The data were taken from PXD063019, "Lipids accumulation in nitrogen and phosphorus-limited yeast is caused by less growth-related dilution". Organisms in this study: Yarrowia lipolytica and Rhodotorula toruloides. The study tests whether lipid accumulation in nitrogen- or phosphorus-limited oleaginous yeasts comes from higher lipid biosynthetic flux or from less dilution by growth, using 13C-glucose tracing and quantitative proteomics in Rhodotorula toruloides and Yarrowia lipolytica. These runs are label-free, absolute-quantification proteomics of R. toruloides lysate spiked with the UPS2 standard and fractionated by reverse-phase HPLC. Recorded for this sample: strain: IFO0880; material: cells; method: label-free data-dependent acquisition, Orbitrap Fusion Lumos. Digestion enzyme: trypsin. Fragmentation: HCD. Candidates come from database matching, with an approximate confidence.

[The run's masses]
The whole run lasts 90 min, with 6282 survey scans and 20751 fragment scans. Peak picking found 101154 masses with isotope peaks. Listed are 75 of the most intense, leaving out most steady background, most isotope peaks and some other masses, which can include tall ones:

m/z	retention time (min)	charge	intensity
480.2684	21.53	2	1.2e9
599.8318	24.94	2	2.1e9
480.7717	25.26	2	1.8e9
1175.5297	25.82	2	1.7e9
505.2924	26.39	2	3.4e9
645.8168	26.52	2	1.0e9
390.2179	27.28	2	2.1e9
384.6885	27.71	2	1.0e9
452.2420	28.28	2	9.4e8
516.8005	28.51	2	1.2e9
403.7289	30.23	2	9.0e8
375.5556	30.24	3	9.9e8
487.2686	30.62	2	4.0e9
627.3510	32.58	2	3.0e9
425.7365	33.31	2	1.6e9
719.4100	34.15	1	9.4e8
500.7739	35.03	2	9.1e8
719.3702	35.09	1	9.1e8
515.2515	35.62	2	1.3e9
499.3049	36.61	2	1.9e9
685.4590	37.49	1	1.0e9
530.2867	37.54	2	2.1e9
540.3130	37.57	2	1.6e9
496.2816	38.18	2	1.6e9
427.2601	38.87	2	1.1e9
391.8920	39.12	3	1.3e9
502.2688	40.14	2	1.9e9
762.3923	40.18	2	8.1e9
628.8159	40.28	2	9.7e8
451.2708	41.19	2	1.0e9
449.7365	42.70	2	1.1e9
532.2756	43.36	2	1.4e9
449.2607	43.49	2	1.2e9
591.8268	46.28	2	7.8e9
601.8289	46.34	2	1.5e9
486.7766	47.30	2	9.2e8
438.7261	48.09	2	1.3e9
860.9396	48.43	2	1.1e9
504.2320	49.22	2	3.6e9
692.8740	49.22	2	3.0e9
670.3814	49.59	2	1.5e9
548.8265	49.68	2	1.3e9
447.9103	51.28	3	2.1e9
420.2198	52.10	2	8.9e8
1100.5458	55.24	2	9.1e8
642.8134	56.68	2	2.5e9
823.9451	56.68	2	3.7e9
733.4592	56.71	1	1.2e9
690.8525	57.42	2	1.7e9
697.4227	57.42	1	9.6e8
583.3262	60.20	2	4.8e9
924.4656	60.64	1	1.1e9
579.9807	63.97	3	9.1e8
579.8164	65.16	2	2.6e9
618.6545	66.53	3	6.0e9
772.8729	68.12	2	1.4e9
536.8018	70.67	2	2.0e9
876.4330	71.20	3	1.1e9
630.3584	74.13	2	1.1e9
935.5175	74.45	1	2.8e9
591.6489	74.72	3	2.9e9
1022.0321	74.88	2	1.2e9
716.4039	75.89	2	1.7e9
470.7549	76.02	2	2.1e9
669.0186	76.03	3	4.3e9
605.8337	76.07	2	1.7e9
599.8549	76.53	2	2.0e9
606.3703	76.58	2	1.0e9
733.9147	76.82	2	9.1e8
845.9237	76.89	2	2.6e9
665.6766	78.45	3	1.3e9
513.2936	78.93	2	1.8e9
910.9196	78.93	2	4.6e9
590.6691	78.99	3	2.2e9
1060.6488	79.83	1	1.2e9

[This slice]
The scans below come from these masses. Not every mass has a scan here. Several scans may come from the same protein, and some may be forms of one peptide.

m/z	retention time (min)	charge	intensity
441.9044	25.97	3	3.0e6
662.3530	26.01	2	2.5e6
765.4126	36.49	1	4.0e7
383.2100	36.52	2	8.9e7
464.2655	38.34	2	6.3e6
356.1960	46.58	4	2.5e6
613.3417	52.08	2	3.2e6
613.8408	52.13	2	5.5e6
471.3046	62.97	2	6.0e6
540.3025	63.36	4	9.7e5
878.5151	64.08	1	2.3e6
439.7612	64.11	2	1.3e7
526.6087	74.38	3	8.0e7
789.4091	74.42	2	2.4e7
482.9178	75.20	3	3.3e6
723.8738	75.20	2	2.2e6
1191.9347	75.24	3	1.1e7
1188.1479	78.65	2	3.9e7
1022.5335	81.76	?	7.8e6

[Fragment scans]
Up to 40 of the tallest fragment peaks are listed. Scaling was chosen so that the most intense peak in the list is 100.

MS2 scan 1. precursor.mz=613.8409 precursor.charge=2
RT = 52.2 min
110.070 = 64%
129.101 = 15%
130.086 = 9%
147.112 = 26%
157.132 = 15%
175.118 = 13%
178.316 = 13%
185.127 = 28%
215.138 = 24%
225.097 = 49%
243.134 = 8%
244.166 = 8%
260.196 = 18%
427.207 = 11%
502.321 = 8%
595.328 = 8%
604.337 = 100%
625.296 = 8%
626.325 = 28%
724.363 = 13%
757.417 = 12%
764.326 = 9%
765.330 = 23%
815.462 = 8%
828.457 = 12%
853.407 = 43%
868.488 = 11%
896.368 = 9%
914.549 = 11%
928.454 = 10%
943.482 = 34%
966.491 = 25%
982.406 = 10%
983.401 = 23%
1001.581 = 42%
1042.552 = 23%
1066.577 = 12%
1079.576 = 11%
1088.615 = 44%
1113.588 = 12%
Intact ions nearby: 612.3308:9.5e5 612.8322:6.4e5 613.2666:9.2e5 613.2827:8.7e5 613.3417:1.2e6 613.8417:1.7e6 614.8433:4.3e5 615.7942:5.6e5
Fragment annotation:
* 147.112 = y1
* 260.196 = y2
* 502.321 = y4
* 914.549 = y8
* 1001.581 = y9
* 1088.615 = y10
* 225.097 = b2
* 625.296 = b6
* 724.363 = b7
* 853.407 = b8
* 427.207 = b8^2+
* 966.491 = b9
* 1079.576 = b10
* 129.101 = y1-H2O
* 130.086 = y1-NH3
* 604.337 = precursor-H2O^2+
* 215.138 = int. EL-CO
* 243.134 = int. EL
* 110.070 = H immonium
ID: HSSAELVEIIK selected as M+1
Certainty: 99%

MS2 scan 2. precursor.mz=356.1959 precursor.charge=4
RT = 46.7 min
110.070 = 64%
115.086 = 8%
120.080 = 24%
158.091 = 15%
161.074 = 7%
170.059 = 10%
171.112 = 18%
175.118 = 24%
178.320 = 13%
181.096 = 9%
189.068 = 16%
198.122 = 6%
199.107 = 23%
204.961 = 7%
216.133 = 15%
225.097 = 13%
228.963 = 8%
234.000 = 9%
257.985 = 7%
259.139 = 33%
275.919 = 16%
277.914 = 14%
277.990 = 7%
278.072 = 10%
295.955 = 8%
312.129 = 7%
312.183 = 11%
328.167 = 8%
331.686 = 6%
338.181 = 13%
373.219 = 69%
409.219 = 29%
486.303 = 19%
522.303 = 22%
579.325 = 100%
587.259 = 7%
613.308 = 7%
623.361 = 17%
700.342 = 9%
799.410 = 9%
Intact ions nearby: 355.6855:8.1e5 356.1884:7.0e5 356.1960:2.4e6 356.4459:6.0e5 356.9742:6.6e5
Fragment annotation:
* 175.118 = y1
* 373.219 = y3
* 486.303 = y4
* 623.361 = y5
* 312.183 = y5^2+
* 312.129 = b3
* 587.259 = b5
* 700.342 = b6
* 799.410 = b7
* 158.091 = y1-NH3
* 259.139 = y2-NH3
* 171.112 = int. PT-CO
* 181.096 = int. PT-H2O
* 199.107 = int. PT
* 225.097 = int. SH
* 110.070 = H immonium
* 120.080 = F immonium
ID: SSHFQLVHIPTR
Certainty: 99%

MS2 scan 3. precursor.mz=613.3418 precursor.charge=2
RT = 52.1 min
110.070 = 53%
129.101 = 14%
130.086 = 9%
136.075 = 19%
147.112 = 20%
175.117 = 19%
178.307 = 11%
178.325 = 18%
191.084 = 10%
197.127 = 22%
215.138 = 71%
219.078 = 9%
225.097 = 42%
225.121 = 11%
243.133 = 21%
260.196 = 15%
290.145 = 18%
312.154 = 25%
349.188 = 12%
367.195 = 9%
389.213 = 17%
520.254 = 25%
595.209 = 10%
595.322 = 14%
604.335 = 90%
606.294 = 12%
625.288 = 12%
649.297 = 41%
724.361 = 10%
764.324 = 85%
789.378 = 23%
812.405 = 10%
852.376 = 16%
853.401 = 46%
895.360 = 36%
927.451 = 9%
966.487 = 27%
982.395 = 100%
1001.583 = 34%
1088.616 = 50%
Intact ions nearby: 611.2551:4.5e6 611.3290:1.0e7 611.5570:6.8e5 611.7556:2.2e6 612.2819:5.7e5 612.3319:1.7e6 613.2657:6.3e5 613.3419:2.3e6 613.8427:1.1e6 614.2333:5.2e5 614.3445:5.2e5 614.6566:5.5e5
Fragment annotation:
* 147.112 = y1
* 260.196 = y2
* 1001.583 = y9
* 1088.616 = y10
* 225.097 = b2
* 625.288 = b6
* 724.361 = b7
* 853.401 = b8
* 966.487 = b9
* 129.101 = y1-H2O
* 130.086 = y1-NH3
* 604.335 = precursor-H2O^2+
* 110.070 = H immonium
ID: HSSAELVEIIK
Certainty: 99%

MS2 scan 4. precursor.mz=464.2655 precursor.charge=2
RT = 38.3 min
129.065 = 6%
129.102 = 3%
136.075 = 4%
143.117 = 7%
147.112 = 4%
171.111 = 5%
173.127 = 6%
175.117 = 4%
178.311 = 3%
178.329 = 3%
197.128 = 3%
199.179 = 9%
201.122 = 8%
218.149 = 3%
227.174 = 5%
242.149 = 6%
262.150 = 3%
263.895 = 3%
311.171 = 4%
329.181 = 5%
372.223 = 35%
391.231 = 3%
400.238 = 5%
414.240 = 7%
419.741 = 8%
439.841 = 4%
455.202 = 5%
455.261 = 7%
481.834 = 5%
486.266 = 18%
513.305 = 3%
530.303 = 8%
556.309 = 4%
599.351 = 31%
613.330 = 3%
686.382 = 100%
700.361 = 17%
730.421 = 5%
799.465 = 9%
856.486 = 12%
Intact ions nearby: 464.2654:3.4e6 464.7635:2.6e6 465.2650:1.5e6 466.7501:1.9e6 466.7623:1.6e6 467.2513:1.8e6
Fragment annotation:
* 147.112 = y1
* 218.149 = y2
* 372.223 = y4
* 486.266 = y5
* 599.351 = y6
* 686.382 = y7
* 799.465 = y8
* 400.238 = y8^2+
* 856.486 = y9
* 129.065 = b2
* 242.149 = b3
* 329.181 = b4
* 556.309 = b6
* 129.102 = y1-H2O
* 201.122 = y2-NH3
* 391.231 = y8-H2O^2+
* 419.741 = y9-H2O^2+
* 311.171 = b4-H2O
* 455.261 = precursor-H2O^2+
* 143.117 = int. GL-CO
* 171.111 = int. GL
ID: AGLSLNPGAK
Certainty: 99%

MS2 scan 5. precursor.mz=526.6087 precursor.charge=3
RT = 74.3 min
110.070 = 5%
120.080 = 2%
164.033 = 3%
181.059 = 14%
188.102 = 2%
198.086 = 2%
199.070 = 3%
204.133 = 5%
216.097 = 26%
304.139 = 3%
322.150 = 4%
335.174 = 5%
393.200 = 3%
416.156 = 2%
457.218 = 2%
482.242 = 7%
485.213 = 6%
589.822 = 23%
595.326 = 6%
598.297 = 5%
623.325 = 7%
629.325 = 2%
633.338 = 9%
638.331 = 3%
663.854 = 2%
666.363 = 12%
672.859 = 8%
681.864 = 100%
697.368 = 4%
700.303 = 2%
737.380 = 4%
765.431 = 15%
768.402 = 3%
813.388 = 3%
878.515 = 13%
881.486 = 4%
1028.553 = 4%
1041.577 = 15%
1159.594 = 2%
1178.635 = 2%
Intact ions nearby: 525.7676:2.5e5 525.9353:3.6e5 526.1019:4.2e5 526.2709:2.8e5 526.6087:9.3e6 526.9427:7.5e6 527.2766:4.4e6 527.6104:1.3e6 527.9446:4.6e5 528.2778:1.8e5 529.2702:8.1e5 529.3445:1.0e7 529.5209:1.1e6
Fragment annotation:
* 204.133 = y2
* 335.174 = y3
* 482.242 = y4
* 595.326 = y5
* 666.363 = y6
* 765.431 = y7
* 878.515 = y8
* 1041.577 = y9
* 1178.635 = y10
* 589.822 = y10^2+
* 633.338 = y11^2+
* 681.864 = y12^2+
* 216.097 = b2
* 700.303 = b6
* 813.388 = b7
* 672.859 = y12-H2O^2+
* 737.380 = y13-NH3^2+
* 198.086 = b2-H2O
* 199.070 = b2-NH3
* 188.102 = a2
* 304.139 = int. PSH-H2O
* 322.150 = int. PSH
* 485.213 = int. PSHY
* 598.297 = int. PSHYI
* 697.368 = int. PSHYIV
* 110.070 = H immonium
* 120.080 = F immonium
ID: SQPSHYIVALFMGK
Certainty: 99%

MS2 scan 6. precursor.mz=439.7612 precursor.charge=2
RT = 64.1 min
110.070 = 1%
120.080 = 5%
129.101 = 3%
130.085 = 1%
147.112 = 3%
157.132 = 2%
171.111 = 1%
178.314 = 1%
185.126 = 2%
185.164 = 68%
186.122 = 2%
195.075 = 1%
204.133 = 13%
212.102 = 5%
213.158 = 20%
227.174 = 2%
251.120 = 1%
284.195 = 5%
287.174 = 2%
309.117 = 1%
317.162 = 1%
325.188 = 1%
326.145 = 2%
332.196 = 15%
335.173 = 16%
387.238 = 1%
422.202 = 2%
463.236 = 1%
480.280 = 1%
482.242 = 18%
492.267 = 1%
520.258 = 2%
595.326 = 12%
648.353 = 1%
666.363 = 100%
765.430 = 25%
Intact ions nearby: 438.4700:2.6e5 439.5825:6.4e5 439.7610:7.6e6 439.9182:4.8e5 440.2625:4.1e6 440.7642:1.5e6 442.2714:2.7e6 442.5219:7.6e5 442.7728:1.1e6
Against scan 5, this peptide measures about 699.30 Da lighter. Shared peaks include that scan's y2, y3, y4, y5, y6 and y7.
Fragment annotation:
* 147.112 = y1
* 204.133 = y2
* 335.173 = y3
* 482.242 = y4
* 595.326 = y5
* 666.363 = y6
* 765.430 = y7
* 213.158 = b2
* 284.195 = b3
* 129.101 = y1-H2O
* 130.085 = y1-NH3
* 186.122 = y2-H2O
* 317.162 = y3-H2O
* 185.164 = a2
* 157.132 = int. AL-CO
* 171.111 = int. VA
* 185.126 = int. AL
* 332.196 = int. ALF
* 463.236 = int. ALFM
* 120.080 = F immonium
ID: IVALFMGK
Certainty: 99%

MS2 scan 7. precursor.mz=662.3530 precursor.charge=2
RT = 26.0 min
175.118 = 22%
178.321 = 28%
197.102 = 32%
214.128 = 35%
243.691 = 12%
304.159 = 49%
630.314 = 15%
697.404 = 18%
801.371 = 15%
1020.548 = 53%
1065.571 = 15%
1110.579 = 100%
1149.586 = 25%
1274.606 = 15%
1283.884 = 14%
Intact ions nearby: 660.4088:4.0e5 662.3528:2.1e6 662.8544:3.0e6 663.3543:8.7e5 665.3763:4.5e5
Fragment annotation:
* 175.118 = y1
* 304.159 = y2
* 801.371 = y7
* 1110.579 = y10
* 214.128 = b2
* 697.404 = b7
* 1020.548 = b10
* 1149.586 = b11
* 197.102 = b2-NH3
ID: GRPLVSSPPEER
Certainty: 90%

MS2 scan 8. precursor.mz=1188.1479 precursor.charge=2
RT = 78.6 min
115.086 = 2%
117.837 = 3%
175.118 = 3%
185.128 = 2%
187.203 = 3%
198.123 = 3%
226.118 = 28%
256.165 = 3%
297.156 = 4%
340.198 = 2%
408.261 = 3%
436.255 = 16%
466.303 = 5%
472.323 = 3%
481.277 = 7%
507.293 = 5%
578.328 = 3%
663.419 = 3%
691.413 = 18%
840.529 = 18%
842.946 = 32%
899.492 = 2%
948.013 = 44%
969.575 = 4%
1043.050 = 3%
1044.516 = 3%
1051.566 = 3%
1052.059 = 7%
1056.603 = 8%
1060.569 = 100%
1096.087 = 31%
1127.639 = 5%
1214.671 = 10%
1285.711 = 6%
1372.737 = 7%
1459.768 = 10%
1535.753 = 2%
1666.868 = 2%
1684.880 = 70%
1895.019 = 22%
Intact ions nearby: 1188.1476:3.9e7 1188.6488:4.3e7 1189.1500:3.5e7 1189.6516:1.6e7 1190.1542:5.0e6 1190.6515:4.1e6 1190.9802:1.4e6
Fragment annotation:
* 175.118 = y1
* 472.323 = y4
* 840.529 = y8
* 969.575 = y9
* 1056.603 = y10
* 1127.639 = y11
* 1214.671 = y12
* 1285.711 = y13
* 1372.737 = y14
* 1459.768 = y15
* 1684.880 = y17
* 842.946 = y17^2+
* 899.492 = y18^2+
* 1895.019 = y19
* 948.013 = y19^2+
* 1060.569 = y21^2+
* 1096.087 = y22^2+
* 185.128 = b2
* 256.165 = b3
* 481.277 = b5
* 578.328 = b6
* 691.413 = b7
* 1666.868 = y17-H2O
* 1051.566 = y21-H2O^2+
* 1052.059 = y21-NH3^2+
* 663.419 = a7
* 198.123 = int. PQ-CO
* 226.118 = int. PQ
* 297.156 = int. APQ
* 436.255 = int. PQPL
ID: ALAPQPLPQSSASASEPSALALLR
Certainty: 99%

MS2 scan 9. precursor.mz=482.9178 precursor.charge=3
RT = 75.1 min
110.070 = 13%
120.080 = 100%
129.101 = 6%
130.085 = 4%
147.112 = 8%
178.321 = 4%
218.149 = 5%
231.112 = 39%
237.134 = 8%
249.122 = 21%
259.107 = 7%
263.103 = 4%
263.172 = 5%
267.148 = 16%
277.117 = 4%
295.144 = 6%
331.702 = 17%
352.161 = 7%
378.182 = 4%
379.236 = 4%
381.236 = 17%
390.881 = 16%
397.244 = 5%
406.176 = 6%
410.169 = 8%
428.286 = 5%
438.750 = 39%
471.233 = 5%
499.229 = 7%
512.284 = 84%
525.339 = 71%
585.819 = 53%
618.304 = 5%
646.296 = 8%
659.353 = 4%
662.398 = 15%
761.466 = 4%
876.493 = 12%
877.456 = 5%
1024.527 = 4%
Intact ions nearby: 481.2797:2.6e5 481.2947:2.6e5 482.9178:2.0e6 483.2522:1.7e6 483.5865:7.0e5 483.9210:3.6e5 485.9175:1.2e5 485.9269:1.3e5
Fragment annotation:
* 147.112 = y1
* 218.149 = y2
* 428.286 = y4
* 525.339 = y5
* 263.172 = y5^2+
* 662.398 = y6
* 331.702 = y6^2+
* 761.466 = y7
* 381.236 = y7^2+
* 876.493 = y8
* 438.750 = y8^2+
* 512.284 = y9^2+
* 585.819 = y10^2+
* 390.881 = y10^3+
* 659.353 = y11^2+
* 277.117 = b2
* 129.101 = y1-H2O
* 130.085 = y1-NH3
* 259.107 = b2-H2O
* 406.176 = b3-H2O
* 249.122 = a2
* 237.134 = int. VH
* 263.103 = int. FD
* 267.148 = int. FF-CO
* 295.144 = int. FF
* 352.161 = int. DVH
* 379.236 = int. PPLA
* 410.169 = int. FFD
* 499.229 = int. FDVH
* 110.070 = H immonium
* 120.080 = F immonium
ID: EFFFDVHPPLAK
Certainty: 99%

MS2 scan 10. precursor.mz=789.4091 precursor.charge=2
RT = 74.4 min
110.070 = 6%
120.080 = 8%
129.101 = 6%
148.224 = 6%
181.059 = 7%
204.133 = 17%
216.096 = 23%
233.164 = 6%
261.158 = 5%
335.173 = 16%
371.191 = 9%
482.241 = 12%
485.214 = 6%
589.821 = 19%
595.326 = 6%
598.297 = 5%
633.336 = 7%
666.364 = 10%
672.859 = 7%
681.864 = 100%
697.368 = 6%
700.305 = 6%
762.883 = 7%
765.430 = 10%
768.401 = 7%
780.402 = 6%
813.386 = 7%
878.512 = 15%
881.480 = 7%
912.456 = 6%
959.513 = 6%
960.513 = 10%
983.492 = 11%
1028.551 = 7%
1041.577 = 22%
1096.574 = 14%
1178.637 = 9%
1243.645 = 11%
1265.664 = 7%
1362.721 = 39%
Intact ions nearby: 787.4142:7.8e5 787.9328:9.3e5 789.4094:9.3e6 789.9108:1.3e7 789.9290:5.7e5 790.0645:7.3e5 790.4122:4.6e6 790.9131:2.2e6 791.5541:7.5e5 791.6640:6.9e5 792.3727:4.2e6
The same neutral mass as scan 5, at another charge and at about the same time. The peaks in common include that scan's y6, y7, y8, y9, y10, y10^2+, y11^2+ and y12^2+.
Fragment annotation:
* 204.133 = y2
* 335.173 = y3
* 482.241 = y4
* 595.326 = y5
* 666.364 = y6
* 765.430 = y7
* 878.512 = y8
* 1041.577 = y9
* 1178.637 = y10
* 589.821 = y10^2+
* 1265.664 = y11
* 633.336 = y11^2+
* 1362.721 = y12
* 681.864 = y12^2+
* 216.096 = b2
* 700.305 = b6
* 813.386 = b7
* 912.456 = b8
* 983.492 = b9
* 1096.574 = b10
* 1243.645 = b11
* 129.101 = y1-H2O
* 672.859 = y12-H2O^2+
* 780.402 = precursor-H2O^2+
* 233.164 = int. LF-CO
* 261.158 = int. LF
* 485.214 = int. PSHY
* 598.297 = int. PSHYI
* 697.368 = int. PSHYIV
* 110.070 = H immonium
* 120.080 = F immonium
ID: SQPSHYIVALFMGK
Certainty: 99%

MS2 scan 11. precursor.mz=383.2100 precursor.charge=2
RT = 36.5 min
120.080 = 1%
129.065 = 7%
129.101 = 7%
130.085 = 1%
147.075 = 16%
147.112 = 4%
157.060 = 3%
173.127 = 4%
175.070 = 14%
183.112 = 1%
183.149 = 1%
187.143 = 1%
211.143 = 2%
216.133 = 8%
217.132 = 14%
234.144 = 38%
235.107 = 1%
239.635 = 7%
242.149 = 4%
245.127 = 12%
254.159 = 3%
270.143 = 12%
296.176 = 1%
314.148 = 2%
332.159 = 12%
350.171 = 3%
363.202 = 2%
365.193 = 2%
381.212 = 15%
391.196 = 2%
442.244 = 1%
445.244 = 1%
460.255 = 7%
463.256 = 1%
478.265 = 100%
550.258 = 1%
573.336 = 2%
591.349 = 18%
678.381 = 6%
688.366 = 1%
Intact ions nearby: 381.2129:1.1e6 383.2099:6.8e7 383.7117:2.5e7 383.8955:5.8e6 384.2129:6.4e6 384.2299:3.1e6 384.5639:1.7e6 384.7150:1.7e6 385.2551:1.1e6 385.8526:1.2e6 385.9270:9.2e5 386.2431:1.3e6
Fragment annotation:
* 147.112 = y1
* 234.144 = y2
* 381.212 = y3
* 478.265 = y4
* 239.635 = y4^2+
* 591.349 = y5
* 296.176 = y5^2+
* 678.381 = y6
* 175.070 = b2
* 129.101 = y1-H2O
* 130.085 = y1-NH3
* 216.133 = y2-H2O
* 363.202 = y3-H2O
* 460.255 = y4-H2O
* 573.336 = y5-H2O
* 157.060 = b2-H2O
* 270.143 = b3-H2O
* 147.075 = a2
* 183.149 = int. IP-CO
* 211.143 = int. IP
* 217.132 = int. PF-CO
* 235.107 = int. FS
* 245.127 = int. PF
* 314.148 = int. PFS-H2O
* 332.159 = int. PFS
* 445.244 = int. SIPF
* 120.080 = F immonium
ID: SSIPFSK
Certainty: 99%

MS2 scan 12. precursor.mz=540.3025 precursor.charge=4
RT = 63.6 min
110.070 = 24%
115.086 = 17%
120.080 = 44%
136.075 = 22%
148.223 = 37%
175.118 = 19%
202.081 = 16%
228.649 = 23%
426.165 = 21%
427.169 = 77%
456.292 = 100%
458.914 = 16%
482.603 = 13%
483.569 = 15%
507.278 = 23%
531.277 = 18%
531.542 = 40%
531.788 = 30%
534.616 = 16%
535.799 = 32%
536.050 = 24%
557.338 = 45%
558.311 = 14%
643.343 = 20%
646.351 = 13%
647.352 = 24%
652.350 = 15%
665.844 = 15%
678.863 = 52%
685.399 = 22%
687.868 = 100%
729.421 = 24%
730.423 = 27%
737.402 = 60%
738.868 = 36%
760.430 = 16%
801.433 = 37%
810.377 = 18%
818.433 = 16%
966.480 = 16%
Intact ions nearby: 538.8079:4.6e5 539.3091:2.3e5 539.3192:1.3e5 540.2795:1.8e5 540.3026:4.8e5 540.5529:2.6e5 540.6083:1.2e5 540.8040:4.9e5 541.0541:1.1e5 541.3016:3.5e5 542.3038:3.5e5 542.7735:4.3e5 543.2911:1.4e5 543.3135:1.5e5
Fragment annotation:
* 175.118 = y1
* 456.292 = y4
* 228.649 = y4^2+
* 557.338 = y5
* 685.399 = y6
* 558.311 = b9^2+
* 652.350 = b11^2+
* 687.868 = b12^2+
* 458.914 = b12^3+
* 737.402 = b13^2+
* 801.433 = b14^2+
* 534.616 = b14^3+
* 643.343 = b11-H2O^2+
* 678.863 = b12-H2O^2+
* 535.799 = precursor-H2O^4+
* 536.050 = precursor-NH3^4+
* 110.070 = H immonium
ID: RLVDLLMHHSTAVQTPALR
Certainty: 90%

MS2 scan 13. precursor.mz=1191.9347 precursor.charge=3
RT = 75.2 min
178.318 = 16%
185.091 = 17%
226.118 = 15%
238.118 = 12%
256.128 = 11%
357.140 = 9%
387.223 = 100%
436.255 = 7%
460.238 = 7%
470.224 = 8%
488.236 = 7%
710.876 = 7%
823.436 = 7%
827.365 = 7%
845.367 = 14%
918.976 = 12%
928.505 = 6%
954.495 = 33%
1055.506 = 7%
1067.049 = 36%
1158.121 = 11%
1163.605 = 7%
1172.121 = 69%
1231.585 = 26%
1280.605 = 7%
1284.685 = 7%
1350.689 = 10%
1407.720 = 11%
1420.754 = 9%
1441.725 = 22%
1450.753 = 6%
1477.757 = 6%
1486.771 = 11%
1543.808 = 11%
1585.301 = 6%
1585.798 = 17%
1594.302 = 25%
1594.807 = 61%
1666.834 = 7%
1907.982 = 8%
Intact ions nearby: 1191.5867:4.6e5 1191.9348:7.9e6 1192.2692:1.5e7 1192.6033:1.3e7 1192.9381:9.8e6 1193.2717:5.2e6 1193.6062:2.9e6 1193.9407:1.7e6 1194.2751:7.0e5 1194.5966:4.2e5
Fragment annotation:
* 387.223 = y4
* 1231.585 = y13
* 1666.834 = y17
* 1543.808 = y31^2+
* 488.236 = b5
* 1441.725 = b14
* 918.976 = b18^2+
* 1907.982 = b19
* 954.495 = b19^2+
* 1067.049 = b21^2+
* 1172.121 = b23^2+
* 1284.685 = b25^2+
* 1450.753 = b29^2+
* 1594.302 = b32^2+
* 357.140 = b4-H2O
* 470.224 = b5-H2O
* 1163.605 = b23-NH3^2+
* 1477.757 = b30-NH3^2+
* 1585.301 = b32-H2O^2+
* 1585.798 = b32-NH3^2+
* 460.238 = a5
* 185.091 = int. PS
* 226.118 = int. PQ
* 238.118 = int. PSA-H2O
* 256.128 = int. PSA
* 436.255 = int. PQPL
* 1594.807 = b32^2+ isotope
ID: AESSLPGPLPHFAHPNALAPQPLPQSSASASEPSAL
Certainty: 90%

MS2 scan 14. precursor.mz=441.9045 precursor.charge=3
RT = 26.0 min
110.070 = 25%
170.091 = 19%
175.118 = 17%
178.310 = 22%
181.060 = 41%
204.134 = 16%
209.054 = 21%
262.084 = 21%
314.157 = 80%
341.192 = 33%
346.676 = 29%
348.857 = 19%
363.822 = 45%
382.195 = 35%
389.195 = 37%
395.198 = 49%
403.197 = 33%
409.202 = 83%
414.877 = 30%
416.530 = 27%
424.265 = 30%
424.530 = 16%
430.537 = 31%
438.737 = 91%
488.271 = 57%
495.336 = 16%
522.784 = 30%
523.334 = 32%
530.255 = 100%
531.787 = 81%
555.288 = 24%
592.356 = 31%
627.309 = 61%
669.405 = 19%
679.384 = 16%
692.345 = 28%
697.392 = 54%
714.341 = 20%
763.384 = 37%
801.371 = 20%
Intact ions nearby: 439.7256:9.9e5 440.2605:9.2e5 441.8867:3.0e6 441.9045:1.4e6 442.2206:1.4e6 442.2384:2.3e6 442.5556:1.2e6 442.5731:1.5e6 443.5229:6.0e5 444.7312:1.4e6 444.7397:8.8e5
The same neutral mass as scan 7, in a different charge state and at about the same time. Recurring here: that scan's b7, y1 and y7.
Fragment annotation:
* 175.118 = y1
* 530.255 = y4
* 627.309 = y5
* 314.157 = y5^2+
* 714.341 = y6
* 801.371 = y7
* 424.265 = b4
* 523.334 = b5
* 697.392 = b7
* 592.356 = b6-H2O
* 679.384 = b7-H2O
* 495.336 = a5
* 669.405 = a7
ID: GRPLVSSPPEER
Certainty: 99%

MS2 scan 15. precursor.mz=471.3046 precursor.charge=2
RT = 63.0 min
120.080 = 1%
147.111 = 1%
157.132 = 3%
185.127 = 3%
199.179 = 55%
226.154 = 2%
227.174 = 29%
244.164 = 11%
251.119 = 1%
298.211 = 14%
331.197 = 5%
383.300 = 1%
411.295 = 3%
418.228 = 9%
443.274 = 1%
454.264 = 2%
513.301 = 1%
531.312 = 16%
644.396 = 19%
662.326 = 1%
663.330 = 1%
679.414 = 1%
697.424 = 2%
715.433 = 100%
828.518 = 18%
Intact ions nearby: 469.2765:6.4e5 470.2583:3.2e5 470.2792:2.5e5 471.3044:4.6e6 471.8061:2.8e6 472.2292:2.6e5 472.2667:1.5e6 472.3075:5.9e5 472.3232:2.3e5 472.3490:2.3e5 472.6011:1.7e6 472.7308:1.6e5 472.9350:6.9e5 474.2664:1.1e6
Fragment annotation:
* 147.111 = y1
* 244.164 = y2
* 331.197 = y3
* 418.228 = y4
* 531.312 = y5
* 644.396 = y6
* 715.433 = y7
* 828.518 = y8
* 227.174 = b2
* 298.211 = b3
* 411.295 = b4
* 226.154 = y2-H2O
* 513.301 = y5-H2O
* 697.424 = y7-H2O
* 199.179 = a2
* 383.300 = a4
* 157.132 = int. LA-CO
* 185.127 = int. LA
ID: LLALLSSPK
Certainty: 99%

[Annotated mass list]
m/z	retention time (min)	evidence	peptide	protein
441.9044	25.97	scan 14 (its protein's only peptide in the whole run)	GRPLVSSPPEER	Uncharacterized protein (A0A0K3CUZ3) (rests on one peptide)
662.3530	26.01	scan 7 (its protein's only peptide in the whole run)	GRPLVSSPPEER	Uncharacterized protein (A0A0K3CUZ3) (rests on one peptide)
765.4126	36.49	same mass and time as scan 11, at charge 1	SSIPFSK	60S ribosomal protein l22 (A0A0K3CLS2)
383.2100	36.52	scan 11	SSIPFSK	60S ribosomal protein l22 (A0A0K3CLS2)
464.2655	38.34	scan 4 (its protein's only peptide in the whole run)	AGLSLNPGAK	Proteophosphoglycan ppg4 (A0A0K3CFY7) (rests on one peptide)
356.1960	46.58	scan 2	SSHFQLVHIPTR	Dolichyl-phosphate-mannose--protein mannosyltransferase (A0A2T0AFD7)
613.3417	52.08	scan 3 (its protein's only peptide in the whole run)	HSSAELVEIIK	S-adenosylmethionine synthase (A0A1D8N7S8) (rests on one peptide)
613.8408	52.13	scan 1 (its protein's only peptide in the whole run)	HSSAELVEIIK selected as M+1	S-adenosylmethionine synthase (A0A1D8N7S8) (rests on one peptide)
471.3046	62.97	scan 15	LLALLSSPK	Importin subunit alpha (A0A0K3CCF3)
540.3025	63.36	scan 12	RLVDLLMHHSTAVQTPALR	Importin subunit alpha (A0A0K3CCF3)
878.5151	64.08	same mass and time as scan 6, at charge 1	IVALFMGK	Large ribosomal subunit protein bL21m (A0A0K3CNU6)
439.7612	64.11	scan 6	IVALFMGK	Large ribosomal subunit protein bL21m (A0A0K3CNU6)
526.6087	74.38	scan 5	SQPSHYIVALFMGK	Large ribosomal subunit protein bL21m (A0A0K3CNU6)
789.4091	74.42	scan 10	SQPSHYIVALFMGK	Large ribosomal subunit protein bL21m (A0A0K3CNU6)
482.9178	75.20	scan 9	EFFFDVHPPLAK	Dolichyl-phosphate-mannose--protein mannosyltransferase (A0A2T0AFD7)
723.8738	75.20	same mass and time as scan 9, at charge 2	EFFFDVHPPLAK	Dolichyl-phosphate-mannose--protein mannosyltransferase (A0A2T0AFD7)
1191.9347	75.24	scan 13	AESSLPGPLPHFAHPNALAPQPLPQSSASASEPSAL	Large ribosomal subunit protein bL21m (A0A0K3CNU6)
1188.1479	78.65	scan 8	ALAPQPLPQSSASASEPSALALLR	Large ribosomal subunit protein bL21m (A0A0K3CNU6)
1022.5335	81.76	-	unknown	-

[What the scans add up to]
- Scans 2 and 9: 2 peptides of Dolichyl-phosphate-mannose--protein mannosyltransferase (AAT19DRAFT_12121, A0A2T0AFD7). These scans cover residues 132-143 and 511-522 of its 808 residues.
- Scans 5, 6, 8, 10 and 13: 4 peptides of Large ribosomal subunit protein bL21m (FGENESH: predicted gene_16.161, A0A0K3CNU6). These scans cover residues 80-133 of its 283 residues.
- Scans 12 and 15: 2 peptides of Importin subunit alpha (FGENESH: predicted gene_4.230, A0A0K3CCF3). These scans cover residues 286-304 and 329-337 of its 530 residues.